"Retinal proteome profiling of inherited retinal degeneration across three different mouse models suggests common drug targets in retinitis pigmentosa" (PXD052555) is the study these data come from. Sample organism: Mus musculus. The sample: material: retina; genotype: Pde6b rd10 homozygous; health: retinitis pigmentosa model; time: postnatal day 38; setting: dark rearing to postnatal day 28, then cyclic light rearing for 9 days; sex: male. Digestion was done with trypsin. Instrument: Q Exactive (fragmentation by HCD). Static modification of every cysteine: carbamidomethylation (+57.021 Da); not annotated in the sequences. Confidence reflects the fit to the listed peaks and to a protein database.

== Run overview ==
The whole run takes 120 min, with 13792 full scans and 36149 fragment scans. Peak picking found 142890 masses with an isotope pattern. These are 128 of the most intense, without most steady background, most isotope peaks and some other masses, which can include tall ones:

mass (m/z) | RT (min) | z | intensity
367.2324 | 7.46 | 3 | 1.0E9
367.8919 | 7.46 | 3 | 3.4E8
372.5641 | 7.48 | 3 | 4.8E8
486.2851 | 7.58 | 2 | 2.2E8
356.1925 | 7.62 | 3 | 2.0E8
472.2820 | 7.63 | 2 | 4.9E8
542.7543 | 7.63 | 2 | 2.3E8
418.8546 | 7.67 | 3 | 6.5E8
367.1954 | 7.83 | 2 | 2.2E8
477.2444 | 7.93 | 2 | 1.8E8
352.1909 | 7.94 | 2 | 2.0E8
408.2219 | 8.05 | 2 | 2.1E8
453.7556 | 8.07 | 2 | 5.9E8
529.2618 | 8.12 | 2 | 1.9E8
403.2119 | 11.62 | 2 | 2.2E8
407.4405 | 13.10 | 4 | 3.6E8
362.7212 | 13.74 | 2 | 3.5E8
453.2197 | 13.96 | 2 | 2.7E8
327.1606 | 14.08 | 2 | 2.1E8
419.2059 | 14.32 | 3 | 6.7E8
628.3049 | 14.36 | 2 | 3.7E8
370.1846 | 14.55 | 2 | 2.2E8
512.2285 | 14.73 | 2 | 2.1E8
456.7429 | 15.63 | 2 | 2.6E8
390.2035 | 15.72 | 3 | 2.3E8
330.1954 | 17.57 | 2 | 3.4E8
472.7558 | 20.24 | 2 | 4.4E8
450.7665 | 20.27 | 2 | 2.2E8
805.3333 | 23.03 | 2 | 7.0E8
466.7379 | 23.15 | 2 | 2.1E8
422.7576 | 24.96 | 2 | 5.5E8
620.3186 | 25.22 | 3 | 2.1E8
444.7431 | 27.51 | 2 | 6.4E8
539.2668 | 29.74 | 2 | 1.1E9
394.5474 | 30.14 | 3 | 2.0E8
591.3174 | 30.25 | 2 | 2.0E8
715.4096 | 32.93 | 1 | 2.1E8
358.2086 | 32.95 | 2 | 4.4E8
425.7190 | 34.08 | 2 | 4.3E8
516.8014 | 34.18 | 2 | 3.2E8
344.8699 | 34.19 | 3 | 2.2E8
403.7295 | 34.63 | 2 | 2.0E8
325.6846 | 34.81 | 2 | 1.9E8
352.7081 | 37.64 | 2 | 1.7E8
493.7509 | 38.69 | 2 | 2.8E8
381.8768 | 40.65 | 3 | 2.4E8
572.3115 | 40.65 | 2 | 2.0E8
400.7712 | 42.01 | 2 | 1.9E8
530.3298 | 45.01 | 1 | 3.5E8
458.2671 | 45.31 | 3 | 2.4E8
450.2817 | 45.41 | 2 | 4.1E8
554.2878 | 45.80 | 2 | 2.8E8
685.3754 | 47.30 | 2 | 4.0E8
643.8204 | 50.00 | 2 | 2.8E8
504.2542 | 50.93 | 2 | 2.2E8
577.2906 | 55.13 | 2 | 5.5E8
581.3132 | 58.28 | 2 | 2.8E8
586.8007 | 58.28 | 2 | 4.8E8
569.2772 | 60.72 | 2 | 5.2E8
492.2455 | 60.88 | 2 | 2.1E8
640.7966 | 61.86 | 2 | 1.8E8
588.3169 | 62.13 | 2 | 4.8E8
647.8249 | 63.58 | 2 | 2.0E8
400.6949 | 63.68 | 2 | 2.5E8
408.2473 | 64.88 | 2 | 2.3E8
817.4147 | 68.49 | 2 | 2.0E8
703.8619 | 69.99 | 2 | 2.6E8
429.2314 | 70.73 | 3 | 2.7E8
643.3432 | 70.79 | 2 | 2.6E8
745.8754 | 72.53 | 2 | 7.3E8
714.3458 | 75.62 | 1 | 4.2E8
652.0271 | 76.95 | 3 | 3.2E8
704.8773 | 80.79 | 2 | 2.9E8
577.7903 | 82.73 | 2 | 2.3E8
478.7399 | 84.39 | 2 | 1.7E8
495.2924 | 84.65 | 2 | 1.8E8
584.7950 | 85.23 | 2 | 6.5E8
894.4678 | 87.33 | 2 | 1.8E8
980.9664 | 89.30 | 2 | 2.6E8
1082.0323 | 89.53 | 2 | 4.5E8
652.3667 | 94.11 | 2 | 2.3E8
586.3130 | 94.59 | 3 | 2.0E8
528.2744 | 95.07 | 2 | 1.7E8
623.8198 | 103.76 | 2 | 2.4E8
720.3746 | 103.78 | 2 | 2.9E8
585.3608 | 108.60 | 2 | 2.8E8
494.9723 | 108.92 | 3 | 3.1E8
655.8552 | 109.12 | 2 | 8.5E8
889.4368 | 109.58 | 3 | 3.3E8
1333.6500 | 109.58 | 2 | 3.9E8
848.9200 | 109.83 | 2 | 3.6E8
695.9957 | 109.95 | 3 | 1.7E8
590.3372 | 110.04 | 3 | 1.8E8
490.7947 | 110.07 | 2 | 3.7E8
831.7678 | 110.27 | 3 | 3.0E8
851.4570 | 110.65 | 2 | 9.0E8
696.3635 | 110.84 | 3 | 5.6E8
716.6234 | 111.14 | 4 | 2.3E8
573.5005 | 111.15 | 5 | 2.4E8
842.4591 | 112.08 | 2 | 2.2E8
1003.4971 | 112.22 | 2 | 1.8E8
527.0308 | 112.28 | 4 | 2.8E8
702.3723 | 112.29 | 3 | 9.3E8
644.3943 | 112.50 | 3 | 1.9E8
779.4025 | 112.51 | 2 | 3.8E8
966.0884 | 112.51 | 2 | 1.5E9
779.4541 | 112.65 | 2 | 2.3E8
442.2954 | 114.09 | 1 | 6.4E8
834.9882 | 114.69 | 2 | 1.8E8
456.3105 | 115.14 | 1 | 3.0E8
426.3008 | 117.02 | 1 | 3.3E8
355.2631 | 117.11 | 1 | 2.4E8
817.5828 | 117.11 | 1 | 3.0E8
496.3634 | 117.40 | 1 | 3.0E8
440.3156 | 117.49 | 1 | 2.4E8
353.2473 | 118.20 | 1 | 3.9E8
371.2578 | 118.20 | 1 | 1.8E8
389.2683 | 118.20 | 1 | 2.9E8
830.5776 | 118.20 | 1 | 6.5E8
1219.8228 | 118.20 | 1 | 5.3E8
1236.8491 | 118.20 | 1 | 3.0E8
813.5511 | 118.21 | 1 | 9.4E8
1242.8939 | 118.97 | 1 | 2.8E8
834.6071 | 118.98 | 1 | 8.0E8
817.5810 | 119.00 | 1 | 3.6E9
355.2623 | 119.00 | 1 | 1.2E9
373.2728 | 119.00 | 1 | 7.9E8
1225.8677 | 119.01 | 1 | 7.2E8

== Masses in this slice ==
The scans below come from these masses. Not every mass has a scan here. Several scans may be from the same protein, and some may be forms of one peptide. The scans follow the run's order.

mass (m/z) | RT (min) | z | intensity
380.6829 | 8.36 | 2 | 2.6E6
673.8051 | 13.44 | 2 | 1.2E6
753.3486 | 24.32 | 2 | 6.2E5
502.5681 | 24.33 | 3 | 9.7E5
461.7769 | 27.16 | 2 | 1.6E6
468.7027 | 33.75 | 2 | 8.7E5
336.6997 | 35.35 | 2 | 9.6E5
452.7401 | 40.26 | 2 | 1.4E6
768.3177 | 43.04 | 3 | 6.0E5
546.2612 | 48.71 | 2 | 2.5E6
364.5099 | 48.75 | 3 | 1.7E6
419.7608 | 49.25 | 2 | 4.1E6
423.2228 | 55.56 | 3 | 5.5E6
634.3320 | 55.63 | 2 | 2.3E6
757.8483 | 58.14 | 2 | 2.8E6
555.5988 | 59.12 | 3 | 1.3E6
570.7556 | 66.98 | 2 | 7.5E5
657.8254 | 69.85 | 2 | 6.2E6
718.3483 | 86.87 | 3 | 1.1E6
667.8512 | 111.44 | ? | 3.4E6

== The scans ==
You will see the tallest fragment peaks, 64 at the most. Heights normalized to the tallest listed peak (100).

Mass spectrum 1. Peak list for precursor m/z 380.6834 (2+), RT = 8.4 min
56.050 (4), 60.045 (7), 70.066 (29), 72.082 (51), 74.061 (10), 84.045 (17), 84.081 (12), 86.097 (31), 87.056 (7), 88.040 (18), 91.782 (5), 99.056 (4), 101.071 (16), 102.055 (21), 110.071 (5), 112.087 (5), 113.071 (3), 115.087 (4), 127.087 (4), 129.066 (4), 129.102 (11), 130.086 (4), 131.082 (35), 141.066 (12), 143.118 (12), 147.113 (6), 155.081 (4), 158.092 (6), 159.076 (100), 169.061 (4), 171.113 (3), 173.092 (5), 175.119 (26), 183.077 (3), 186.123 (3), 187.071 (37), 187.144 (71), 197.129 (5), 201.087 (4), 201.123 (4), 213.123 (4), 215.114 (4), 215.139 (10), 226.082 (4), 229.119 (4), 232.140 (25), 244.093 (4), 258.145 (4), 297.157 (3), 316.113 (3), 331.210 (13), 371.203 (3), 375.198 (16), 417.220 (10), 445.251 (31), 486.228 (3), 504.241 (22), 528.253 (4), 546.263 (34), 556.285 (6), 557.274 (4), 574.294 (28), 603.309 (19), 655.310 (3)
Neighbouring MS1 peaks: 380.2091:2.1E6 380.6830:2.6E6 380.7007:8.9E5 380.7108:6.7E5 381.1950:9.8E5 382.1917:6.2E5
Proposed peptides: {"DAENVGR": "probable, 95%"}
From: Calcium-dependent secretion activator 1 (Cadps, Q80TJ1)
Fragment matches: {"175.119": "y1 +R", "232.140": "y2 +G", "331.210": "y3 +V", "445.251": "y4 +N", "574.294": "y5 +E", "187.071": "b2 +DA", "316.113": "b3 +E", "158.092": "y1-17", "215.114": "y2-17", "556.285": "y5-18", "169.061": "b2-18", "88.040": "a1", "159.076": "a2", "173.092": "internal AE-28", "183.077": "internal AE-18", "201.087": "internal AE", "226.082": "internal EN-18", "244.093": "internal EN", "72.082": "V immonium", "84.045": "E-18 immonium", "87.056": "N immonium", "102.055": "E immonium", "112.087": "R-17 immonium"}

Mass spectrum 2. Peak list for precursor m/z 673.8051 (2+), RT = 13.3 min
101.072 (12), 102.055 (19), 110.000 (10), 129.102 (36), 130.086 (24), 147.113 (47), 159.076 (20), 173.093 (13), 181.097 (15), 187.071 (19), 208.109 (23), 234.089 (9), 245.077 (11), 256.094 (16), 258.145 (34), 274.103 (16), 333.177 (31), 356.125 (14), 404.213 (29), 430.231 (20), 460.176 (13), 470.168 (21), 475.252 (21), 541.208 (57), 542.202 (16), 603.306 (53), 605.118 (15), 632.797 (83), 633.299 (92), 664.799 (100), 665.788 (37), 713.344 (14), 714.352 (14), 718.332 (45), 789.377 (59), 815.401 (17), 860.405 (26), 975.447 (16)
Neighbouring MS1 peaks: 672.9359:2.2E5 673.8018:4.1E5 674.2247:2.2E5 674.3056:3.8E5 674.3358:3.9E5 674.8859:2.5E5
Proposed peptides: {"QPM(ox)NAADGAAAGEK": "confident, 99%"}
From: Amino acid transporter heavy chain SLC3A2 (Slc3a2, P10852)
Fragment matches: {"147.113": "y1 +K", "333.177": "y3 +GE", "404.213": "y4 +A", "475.252": "y5 +A", "603.306": "y7 +GA", "718.332": "y8 +D", "789.377": "y9 +A", "860.405": "y10 +A", "129.102": "y1-18", "130.086": "y1-17", "258.145": "y2-18", "208.109": "b2-18", "356.125": "b3-17", "470.168": "b4-17", "541.208": "b5-17", "101.072": "a1", "664.799": "precursor-18^2", "159.076": "internal AD-28", "187.071": "internal AD", "102.055": "E immonium"}

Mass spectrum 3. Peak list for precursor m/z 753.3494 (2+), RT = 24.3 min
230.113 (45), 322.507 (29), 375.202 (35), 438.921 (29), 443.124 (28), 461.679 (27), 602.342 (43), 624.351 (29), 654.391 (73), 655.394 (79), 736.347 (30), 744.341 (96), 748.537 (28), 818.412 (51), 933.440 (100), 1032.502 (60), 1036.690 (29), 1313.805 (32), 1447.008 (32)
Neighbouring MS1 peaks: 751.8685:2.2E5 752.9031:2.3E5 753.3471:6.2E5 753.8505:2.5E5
Proposed peptides: {"EDTQVDSEARPMK": "probable, 90%"}
From: Neural cell adhesion molecule L1 (L1cam, P11627)
Fragment matches: {"375.202": "y3 +PMK", "602.342": "y5 +AR", "818.412": "y7 +SE", "933.440": "y8 +D", "1032.502": "y9 +V", "744.341": "precursor-18^2", "230.113": "internal TQ"}

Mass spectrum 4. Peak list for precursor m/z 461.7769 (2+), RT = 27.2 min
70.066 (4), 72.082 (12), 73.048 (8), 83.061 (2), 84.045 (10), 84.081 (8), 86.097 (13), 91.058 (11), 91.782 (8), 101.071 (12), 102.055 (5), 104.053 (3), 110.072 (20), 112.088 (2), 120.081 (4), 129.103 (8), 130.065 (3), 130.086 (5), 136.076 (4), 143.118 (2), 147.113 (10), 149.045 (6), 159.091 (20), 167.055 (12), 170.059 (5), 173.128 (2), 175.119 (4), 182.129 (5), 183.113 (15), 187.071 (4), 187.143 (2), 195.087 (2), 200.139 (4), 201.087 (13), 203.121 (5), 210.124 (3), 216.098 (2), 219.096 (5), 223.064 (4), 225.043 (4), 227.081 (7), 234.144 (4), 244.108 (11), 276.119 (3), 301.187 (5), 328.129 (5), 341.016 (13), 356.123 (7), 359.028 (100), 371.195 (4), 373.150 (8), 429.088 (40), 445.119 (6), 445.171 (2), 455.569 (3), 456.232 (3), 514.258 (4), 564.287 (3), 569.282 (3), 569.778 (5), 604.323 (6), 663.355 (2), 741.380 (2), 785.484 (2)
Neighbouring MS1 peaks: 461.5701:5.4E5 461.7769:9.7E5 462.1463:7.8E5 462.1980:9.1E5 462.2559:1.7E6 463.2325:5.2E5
Proposed peptides: {"HGIQQVLK": "probable, 90%"}
From: cAMP-dependent protein kinase type I-beta regulatory subunit (Prkar1b, P12849)
Fragment matches: {"147.113": "y1 +K", "785.484": "y7", "195.087": "b2 +HG", "564.287": "b5 +IQQ", "663.355": "b6 +V", "129.103": "y1-18", "130.086": "y1-17", "72.082": "V immonium", "84.045": "Q-17 immonium", "84.081": "K-17 immonium", "86.097": "L/I immonium", "101.071": "Q immonium", "110.072": "H immonium"}

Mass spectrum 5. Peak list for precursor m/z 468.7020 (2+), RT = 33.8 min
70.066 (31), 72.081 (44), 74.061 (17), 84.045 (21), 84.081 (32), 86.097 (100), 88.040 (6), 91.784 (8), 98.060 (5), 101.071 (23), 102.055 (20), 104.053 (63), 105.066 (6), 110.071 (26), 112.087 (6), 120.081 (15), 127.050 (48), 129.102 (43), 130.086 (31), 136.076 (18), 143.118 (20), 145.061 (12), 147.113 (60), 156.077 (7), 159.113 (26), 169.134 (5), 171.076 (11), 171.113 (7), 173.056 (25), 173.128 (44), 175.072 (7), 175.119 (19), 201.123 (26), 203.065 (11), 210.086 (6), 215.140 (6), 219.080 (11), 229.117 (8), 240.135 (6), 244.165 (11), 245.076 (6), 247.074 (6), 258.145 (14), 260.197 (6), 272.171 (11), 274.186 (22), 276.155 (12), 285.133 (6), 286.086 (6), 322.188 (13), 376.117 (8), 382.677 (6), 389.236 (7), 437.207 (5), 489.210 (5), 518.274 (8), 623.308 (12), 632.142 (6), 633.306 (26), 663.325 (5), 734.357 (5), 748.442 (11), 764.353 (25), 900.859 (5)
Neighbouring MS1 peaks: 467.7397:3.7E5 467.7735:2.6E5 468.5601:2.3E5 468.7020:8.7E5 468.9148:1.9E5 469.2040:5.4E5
Proposed peptides: {"GDMDELEK": "confident, 99%"}
From: Structural maintenance of chromosomes protein 1A (Smc1a, Q9CU62)
Fragment matches: {"147.113": "y1 +K", "276.155": "y2 +E", "389.236": "y3 +L", "518.274": "y4 +E", "633.306": "y5 +D", "764.353": "y6 +M", "382.677": "y6^2", "173.056": "b2 +GD", "129.102": "y1-18", "130.086": "y1-17", "258.145": "y2-18", "286.086": "b3-18", "145.061": "a2", "376.117": "internal MDE", "84.045": "E-18 immonium", "84.081": "K-17 immonium", "86.097": "L/I immonium", "88.040": "D immonium", "102.055": "E immonium", "104.053": "M immonium"}

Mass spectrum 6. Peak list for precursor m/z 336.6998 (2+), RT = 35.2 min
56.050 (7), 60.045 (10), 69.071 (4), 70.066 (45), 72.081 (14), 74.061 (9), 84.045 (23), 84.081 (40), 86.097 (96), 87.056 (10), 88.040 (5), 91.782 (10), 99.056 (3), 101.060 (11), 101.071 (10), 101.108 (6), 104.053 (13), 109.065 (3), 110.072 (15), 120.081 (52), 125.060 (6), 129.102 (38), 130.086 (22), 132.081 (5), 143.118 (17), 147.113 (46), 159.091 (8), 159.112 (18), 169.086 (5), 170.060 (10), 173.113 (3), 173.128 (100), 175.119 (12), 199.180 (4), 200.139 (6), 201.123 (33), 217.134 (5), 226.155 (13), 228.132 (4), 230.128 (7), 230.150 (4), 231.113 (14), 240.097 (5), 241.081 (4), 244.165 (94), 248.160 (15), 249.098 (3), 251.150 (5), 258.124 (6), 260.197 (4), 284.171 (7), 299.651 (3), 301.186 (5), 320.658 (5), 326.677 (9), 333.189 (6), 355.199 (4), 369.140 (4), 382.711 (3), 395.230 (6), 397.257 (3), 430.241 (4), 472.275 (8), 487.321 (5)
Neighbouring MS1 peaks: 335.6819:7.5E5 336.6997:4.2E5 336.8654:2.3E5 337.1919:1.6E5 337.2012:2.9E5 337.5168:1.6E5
Proposed peptides: unidentified

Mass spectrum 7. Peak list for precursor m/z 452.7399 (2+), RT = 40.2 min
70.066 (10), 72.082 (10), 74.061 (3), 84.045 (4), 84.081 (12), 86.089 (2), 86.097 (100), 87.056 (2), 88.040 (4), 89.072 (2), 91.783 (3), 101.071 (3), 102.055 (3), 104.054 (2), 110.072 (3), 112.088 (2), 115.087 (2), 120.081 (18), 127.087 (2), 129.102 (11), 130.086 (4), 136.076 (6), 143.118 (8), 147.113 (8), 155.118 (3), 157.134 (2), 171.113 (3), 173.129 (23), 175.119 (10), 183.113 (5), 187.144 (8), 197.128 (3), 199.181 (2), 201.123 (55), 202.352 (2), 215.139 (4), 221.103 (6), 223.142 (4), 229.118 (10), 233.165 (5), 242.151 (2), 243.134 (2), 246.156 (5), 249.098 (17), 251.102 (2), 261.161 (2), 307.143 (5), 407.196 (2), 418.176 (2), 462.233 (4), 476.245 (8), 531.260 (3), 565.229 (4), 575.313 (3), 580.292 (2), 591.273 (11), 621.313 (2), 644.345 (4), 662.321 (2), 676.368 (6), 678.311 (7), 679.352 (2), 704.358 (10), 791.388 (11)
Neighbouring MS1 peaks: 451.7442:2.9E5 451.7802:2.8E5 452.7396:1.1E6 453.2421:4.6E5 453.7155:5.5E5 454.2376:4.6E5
Proposed peptides: {"LSLDTEAR": "confident, 99%"}
From: SAFB-like transcription modulator (Sltm, Q8CH25)
Fragment matches: {"175.119": "y1 +R", "246.156": "y2 +A", "476.245": "y4 +TE", "591.273": "y5 +D", "704.358": "y6 +L", "791.388": "y7 +S", "201.123": "b2 +LS", "183.113": "b2-18", "173.129": "a2", "229.118": "internal LD", "74.061": "T immonium", "84.045": "E-18 immonium", "86.097": "L/I immonium", "88.040": "D immonium", "102.055": "E immonium", "112.088": "R-17 immonium"}

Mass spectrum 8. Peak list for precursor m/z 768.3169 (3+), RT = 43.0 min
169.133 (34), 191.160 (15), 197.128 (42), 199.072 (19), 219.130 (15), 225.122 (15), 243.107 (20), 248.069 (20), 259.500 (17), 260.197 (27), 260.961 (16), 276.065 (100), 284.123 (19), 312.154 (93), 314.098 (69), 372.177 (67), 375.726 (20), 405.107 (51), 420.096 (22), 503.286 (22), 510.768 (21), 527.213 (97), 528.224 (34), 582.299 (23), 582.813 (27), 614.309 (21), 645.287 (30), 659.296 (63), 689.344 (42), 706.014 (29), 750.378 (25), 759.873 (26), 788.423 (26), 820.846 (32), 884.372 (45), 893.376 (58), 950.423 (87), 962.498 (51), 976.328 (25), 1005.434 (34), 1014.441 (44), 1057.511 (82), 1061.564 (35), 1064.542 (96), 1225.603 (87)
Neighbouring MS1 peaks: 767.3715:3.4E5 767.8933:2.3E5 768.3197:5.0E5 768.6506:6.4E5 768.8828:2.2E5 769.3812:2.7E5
Proposed peptides: {"DCELENQETHDQDGNEELK": "probable, 90%"}
From: SAFB-like transcription modulator (Sltm, Q8CH25)
Fragment matches: {"260.197": "y2 +LK", "689.344": "y6", "893.376": "y15^2", "1014.441": "y17^2 +EL", "276.065": "b2 +DC", "405.107": "b3 +E", "614.309": "y5-18", "884.372": "y15-18^2", "1005.434": "y17-18^2", "248.069": "a2", "372.177": "internal ELE"}

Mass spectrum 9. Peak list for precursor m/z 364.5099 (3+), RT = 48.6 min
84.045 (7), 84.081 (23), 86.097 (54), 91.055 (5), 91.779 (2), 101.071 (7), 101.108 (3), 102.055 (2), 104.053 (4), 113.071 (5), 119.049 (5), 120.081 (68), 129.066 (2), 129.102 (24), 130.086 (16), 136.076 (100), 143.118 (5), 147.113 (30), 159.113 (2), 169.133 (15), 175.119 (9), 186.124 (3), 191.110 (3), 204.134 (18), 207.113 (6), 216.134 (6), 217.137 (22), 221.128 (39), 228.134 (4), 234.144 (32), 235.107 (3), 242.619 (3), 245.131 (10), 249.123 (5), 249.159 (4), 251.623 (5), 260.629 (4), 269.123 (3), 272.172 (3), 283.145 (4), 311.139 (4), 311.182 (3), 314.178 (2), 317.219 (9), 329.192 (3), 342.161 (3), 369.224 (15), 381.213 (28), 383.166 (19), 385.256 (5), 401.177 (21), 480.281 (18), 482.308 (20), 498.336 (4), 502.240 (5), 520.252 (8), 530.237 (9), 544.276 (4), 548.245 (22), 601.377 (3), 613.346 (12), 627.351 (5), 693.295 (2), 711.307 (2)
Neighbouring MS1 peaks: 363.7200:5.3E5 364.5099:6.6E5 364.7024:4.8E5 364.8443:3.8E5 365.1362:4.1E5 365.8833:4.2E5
Proposed peptides: {"ERDFYFSK": "confident, 99%"}
From: Microtubule-associated protein RP/EB family member 3 (Mapre3, Q6PER3)
Fragment matches: {"147.113": "y1 +K", "234.144": "y2 +S", "381.213": "y3 +F", "191.110": "y3^2", "544.276": "y4 +Y", "401.177": "b3 +ERD", "548.245": "b4 +F", "711.307": "b5 +Y", "129.102": "y1-18", "130.086": "y1-17", "216.134": "y2-18", "269.123": "b2-17", "383.166": "b3-18", "530.237": "b4-18", "693.295": "b5-18", "102.055": "a1", "520.252": "a4", "207.113": "internal FS-28", "235.107": "internal FS", "283.145": "internal FY-28", "311.139": "internal FY", "84.045": "E-18 immonium", "84.081": "K-17 immonium", "101.108": "K immonium", "120.081": "F immonium", "136.076": "Y immonium"}

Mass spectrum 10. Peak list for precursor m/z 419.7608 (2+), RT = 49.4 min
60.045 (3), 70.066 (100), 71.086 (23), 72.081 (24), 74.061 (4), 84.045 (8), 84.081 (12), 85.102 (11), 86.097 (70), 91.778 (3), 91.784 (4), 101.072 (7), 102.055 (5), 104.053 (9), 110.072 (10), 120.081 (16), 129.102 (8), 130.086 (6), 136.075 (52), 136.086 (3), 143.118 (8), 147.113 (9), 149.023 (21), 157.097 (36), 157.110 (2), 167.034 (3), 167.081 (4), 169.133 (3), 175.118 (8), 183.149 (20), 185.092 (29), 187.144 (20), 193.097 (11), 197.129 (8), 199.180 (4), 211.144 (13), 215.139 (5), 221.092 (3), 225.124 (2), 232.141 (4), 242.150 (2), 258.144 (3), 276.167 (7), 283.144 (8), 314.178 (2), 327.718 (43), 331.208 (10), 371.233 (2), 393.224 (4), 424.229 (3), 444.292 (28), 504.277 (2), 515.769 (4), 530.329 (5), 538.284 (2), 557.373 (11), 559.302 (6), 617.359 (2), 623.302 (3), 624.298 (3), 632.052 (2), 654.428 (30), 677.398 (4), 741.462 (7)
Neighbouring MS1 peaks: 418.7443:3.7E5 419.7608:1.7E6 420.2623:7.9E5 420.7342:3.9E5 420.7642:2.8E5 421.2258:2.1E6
Proposed peptides: {"PSPLLVGR": "confident, 99%"}
From: Ras GTPase-activating protein-binding protein 2 (G3bp2, P97379) (or a close relative)
Fragment matches: {"175.118": "y1 +R", "232.141": "y2 +G", "331.208": "y3 +V", "444.292": "y4 +L", "557.373": "y5 +L", "654.428": "y6 +P", "327.718": "y6^2", "741.462": "y7 +S", "371.233": "y7^2", "185.092": "b2 +PS", "157.110": "y1-18", "314.178": "y3-17", "167.081": "b2-18", "157.097": "a2", "183.149": "internal PL-28", "211.144": "internal PL", "60.045": "S immonium", "70.066": "P immonium", "72.081": "V immonium", "86.097": "L/I immonium"}

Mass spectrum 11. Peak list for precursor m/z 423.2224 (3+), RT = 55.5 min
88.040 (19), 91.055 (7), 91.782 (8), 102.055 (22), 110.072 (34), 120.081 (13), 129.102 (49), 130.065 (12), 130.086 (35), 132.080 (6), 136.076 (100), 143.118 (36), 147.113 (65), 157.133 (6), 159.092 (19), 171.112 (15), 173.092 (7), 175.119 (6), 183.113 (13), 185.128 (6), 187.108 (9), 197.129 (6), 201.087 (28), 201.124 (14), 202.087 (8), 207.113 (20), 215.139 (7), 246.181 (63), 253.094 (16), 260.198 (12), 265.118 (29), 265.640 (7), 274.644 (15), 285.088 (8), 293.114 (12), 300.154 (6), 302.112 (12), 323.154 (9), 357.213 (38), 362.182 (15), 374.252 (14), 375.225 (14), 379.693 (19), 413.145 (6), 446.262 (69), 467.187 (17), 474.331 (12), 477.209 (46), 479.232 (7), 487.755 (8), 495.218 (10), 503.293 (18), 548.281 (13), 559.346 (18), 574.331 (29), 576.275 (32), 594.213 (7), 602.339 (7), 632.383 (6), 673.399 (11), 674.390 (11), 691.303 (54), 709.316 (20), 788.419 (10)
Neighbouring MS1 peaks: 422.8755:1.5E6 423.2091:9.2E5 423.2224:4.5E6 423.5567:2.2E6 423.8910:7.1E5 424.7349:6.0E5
Proposed peptides: {"ELHDVDLAEVK": "confident, 99%"}
From: Protein NDRG1 (Ndrg1, Q62433)
Fragment matches: {"147.113": "y1 +K", "246.181": "y2 +V", "375.225": "y3 +E", "446.262": "y4 +A", "559.346": "y5 +L", "495.218": "b4", "709.316": "b6 +VD", "129.102": "y1-18", "130.086": "y1-17", "357.213": "y3-18", "362.182": "b3-18", "477.209": "b4-18", "576.275": "b5-18", "691.303": "b6-18", "102.055": "a1", "215.139": "a2", "157.133": "internal LA-28", "173.092": "internal AE-28", "185.128": "internal LA", "201.087": "internal AE", "253.094": "internal HD", "300.154": "internal DLA", "467.187": "internal HDVD", "88.040": "D immonium", "110.072": "H immonium"}

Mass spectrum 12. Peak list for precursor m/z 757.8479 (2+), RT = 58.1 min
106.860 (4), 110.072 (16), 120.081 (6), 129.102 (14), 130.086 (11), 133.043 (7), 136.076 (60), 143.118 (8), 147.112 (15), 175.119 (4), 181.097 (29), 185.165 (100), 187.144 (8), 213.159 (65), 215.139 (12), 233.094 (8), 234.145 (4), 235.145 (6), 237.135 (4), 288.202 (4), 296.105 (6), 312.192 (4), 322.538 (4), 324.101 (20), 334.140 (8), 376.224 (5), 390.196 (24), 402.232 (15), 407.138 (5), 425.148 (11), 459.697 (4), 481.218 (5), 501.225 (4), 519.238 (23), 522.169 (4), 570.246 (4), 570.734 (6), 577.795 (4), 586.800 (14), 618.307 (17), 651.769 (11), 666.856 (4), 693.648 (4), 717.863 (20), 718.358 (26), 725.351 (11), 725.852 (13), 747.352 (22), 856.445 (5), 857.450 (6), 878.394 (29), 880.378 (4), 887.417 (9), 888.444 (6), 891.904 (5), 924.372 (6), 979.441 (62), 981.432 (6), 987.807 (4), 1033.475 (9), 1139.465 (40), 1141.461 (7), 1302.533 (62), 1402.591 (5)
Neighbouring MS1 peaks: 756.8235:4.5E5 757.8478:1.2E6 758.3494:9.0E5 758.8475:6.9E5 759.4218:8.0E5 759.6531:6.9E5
Proposed peptides: {"IVYCTMEVEGGEK": "confident, 99%"}
From: Calcium-dependent secretion activator 1 (Cadps, Q80TJ1) (or a close relative)
Fragment matches: {"147.112": "y1 +K", "390.196": "y4 +GGE", "519.238": "y5 +E", "618.307": "y6 +V", "747.352": "y7 +E", "878.394": "y8 +M", "979.441": "y9 +T", "1139.465": "y10 +C", "570.246": "y10^2", "1302.533": "y11 +Y", "651.769": "y11^2", "213.159": "b2 +IV", "376.224": "b3 +Y", "129.102": "y1-18", "130.086": "y1-17", "501.225": "y5-18", "481.218": "y9-18^2", "185.165": "a2", "233.094": "internal TM", "296.105": "internal YC-28", "324.101": "internal YC", "407.138": "internal YCT-18", "425.148": "internal YCT", "522.169": "internal CTME", "133.043": "C(cam) immonium", "136.076": "Y immonium"}

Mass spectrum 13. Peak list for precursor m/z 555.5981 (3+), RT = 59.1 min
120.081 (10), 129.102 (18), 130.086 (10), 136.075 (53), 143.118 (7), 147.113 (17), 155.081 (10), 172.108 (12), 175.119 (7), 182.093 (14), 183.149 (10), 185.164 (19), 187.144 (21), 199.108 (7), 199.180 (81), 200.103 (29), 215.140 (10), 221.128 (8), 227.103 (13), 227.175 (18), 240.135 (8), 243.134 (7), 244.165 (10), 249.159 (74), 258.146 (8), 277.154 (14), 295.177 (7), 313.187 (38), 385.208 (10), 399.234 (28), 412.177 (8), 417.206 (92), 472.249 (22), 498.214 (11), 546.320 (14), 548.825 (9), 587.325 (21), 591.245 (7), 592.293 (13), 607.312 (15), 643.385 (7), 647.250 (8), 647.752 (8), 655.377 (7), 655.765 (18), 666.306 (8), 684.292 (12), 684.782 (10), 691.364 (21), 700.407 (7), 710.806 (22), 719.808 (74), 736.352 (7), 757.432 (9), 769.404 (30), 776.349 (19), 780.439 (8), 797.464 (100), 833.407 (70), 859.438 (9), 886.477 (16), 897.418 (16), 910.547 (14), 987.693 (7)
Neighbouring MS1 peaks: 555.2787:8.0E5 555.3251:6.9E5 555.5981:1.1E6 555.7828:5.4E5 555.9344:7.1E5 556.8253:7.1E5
Proposed peptides: {"LIASVADDEAAVPNNK with a calcium ion in place of two protons (+37.947 Da); the site is not settled": "possible, 40%"}
From: L-lactate dehydrogenase B chain (Ldhb, P16125), if the peptide is right
Fragment matches: {"147.113": "y1 +K", "472.249": "y4 +PNN", "498.214": "y9^2", "591.245": "y11^2 +AD", "684.292": "y13^2 +SV", "719.808": "y14^2 +A", "776.349": "y15^2 +I", "227.175": "b2 +LI", "129.102": "y1-18", "130.086": "y1-17", "710.806": "y14-18^2", "199.180": "a2", "240.135": "internal ASV-18", "258.146": "internal ASV"}

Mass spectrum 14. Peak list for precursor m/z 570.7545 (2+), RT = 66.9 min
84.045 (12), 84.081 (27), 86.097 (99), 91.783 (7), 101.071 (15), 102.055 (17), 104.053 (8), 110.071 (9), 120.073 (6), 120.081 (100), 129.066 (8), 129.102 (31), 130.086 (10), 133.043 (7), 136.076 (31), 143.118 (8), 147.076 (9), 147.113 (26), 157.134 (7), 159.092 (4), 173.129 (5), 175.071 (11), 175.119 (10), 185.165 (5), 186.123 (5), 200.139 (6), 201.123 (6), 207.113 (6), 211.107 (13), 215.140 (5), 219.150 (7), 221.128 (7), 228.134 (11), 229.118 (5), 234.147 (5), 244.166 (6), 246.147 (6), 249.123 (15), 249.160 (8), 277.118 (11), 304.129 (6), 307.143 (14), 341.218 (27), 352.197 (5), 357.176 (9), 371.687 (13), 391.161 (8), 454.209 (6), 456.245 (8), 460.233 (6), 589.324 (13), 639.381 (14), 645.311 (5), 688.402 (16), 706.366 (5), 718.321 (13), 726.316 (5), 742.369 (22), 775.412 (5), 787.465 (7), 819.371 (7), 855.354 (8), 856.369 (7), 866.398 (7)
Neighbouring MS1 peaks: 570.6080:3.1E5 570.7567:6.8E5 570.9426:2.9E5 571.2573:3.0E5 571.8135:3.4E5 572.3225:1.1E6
Proposed peptides: {"SSFTYTFCK": "confident, 99%"}
From: IQ motif and SEC7 domain-containing protein 3 (Iqsec3, Q3TES0)
Fragment matches: {"147.113": "y1 +K", "307.143": "y2 +C", "454.209": "y3 +F", "718.321": "y5 +YT", "819.371": "y6 +T", "175.071": "b2 +SS", "129.102": "y1-18", "130.086": "y1-17", "304.129": "b3-18", "147.076": "a2", "84.081": "K-17 immonium", "120.081": "F immonium", "133.043": "C(cam) immonium", "136.076": "Y immonium"}

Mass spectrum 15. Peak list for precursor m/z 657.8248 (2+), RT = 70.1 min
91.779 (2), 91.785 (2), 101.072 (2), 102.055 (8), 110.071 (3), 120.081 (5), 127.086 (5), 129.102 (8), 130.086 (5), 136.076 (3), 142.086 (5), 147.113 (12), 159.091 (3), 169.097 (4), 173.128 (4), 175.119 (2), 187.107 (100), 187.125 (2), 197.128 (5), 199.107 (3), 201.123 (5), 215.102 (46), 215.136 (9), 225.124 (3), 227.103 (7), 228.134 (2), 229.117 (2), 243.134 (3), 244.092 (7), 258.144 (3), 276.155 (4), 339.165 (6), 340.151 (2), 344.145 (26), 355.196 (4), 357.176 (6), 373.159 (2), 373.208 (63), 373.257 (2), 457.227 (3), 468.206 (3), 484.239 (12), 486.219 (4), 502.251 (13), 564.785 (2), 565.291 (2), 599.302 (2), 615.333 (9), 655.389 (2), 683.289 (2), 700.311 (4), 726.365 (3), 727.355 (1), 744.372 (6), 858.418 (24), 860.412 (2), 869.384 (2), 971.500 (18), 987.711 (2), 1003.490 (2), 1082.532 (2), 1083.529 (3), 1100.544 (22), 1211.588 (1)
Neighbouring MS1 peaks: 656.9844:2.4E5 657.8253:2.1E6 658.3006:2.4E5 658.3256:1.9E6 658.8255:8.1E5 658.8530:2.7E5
Proposed peptides: {"DVELNELEPEK": "confident, 99%"}
From: Amino acid transporter heavy chain SLC3A2 (Slc3a2, P10852)
Fragment matches: {"147.113": "y1 +K", "276.155": "y2 +E", "373.208": "y3 +P", "502.251": "y4 +E", "615.333": "y5 +L", "744.372": "y6 +E", "858.418": "y7 +N", "971.500": "y8 +L", "1100.544": "y9 +E", "215.102": "b2 +DV", "344.145": "b3 +E", "457.227": "b4 +L", "700.311": "b6 +NE", "129.102": "y1-18", "130.086": "y1-17", "258.144": "y2-18", "355.196": "y3-18", "484.239": "y4-18", "726.365": "y6-18", "727.355": "y6-17", "1082.532": "y9-18", "1083.529": "y9-17", "683.289": "b6-17", "187.107": "a2", "199.107": "internal EP-28", "201.123": "internal VE-28", "215.136": "internal EL-28", "225.124": "internal EL-18", "227.103": "internal EP", "228.134": "internal LN", "229.117": "internal VE", "243.134": "internal EL", "244.092": "internal NE", "339.165": "internal ELN-18", "357.176": "internal ELN", "486.219": "internal ELNE", "102.055": "E immonium"}

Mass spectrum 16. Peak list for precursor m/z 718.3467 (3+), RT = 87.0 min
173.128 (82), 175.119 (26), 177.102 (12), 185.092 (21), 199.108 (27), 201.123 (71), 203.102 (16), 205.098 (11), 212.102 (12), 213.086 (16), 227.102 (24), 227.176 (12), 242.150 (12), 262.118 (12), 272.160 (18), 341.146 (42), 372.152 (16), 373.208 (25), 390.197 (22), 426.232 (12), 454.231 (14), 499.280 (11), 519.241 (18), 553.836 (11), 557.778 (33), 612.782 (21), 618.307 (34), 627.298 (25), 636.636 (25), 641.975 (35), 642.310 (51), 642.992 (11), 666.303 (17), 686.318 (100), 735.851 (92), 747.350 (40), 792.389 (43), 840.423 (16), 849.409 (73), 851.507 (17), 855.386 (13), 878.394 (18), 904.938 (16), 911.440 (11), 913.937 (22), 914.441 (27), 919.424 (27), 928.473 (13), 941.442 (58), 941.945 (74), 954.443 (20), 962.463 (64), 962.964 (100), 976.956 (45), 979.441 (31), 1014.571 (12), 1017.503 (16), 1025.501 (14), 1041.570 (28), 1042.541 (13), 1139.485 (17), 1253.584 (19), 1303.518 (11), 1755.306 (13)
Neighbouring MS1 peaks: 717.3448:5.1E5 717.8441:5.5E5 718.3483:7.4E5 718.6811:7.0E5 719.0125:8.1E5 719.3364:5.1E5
Relative to scan 12, the neutral mass is about 638.34 Da heavier. Shared peaks include that scan's y4, y5, y6, y7, y8 and y9. Moved by the same mass: that scan's b2 to 851.507 (b8 here), b3 to 1014.571 (b9 here).
Proposed peptides: {"SLAPNRIVYCTMEVEGGEK": "probable, 90%"}
From: Calcium-dependent secretion activator 1 (Cadps, Q80TJ1)
Fragment matches: {"390.197": "y4", "519.241": "y5 +E", "618.307": "y6 +V", "747.350": "y7 +E", "878.394": "y8 +M", "979.441": "y9 +T", "941.442": "y16^2", "976.956": "y17^2 +A", "201.123": "b2 +SL", "272.160": "b3 +A", "851.507": "b8", "1014.571": "b9 +Y", "499.280": "b9-17^2", "173.128": "a2", "941.945": "y16^2 isotope"}
Further peaks fit a co-eluting peptide: GFGFGQGAGALVHSE (2+), giving b2 205.098, b3 262.118, y3 372.152, y9 840.423, y11 1025.501

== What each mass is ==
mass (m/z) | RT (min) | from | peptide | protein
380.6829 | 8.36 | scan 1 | DAENVGR | Cadps
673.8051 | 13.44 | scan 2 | QPM(ox)NAADGAAAGEK | Slc3a2
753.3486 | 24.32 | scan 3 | EDTQVDSEARPMK | L1cam
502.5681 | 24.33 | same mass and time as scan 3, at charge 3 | EDTQVDSEARPMK | L1cam
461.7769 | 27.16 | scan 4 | HGIQQVLK | Prkar1b
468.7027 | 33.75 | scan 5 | GDMDELEK | Smc1a
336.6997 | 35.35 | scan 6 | unknown | -
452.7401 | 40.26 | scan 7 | LSLDTEAR | Sltm
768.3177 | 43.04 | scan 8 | DCELENQETHDQDGNEELK | Sltm
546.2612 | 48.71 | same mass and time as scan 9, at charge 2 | ERDFYFSK | Mapre3
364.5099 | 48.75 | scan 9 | ERDFYFSK | Mapre3
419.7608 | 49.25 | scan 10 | PSPLLVGR | G3bp2 (or a close relative)
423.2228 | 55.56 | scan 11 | ELHDVDLAEVK | Ndrg1
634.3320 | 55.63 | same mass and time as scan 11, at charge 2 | ELHDVDLAEVK | Ndrg1
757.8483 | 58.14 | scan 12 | IVYCTMEVEGGEK | Cadps (or a close relative)
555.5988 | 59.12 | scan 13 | LIASVADDEAAVPNNK with a calcium ion in place of two protons (+37.947 Da) (unlocalised) (only a guess) | Ldhb, if the peptide is right
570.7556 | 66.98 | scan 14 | SSFTYTFCK | Iqsec3
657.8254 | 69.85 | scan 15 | DVELNELEPEK | Slc3a2
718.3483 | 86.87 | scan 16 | SLAPNRIVYCTMEVEGGEK | Cadps
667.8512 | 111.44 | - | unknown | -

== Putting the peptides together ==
- Scans 1, 12 and 16: 3 peptides of Calcium-dependent secretion activator 1 (Cadps, Q80TJ1). These scans cover residues 410-428 and 867-873 of its 1355 residues. 1 of the peptides could also come from a close relative.
- Scans 2 and 15: 2 peptides of Amino acid transporter heavy chain SLC3A2 (Slc3a2, P10852). These scans cover residues 11-35 of its 526 residues.
- Scans 7 and 8: 2 peptides of SAFB-like transcription modulator (Sltm, Q8CH25). These scans cover residues 106-124 and 746-753 of its 1031 residues.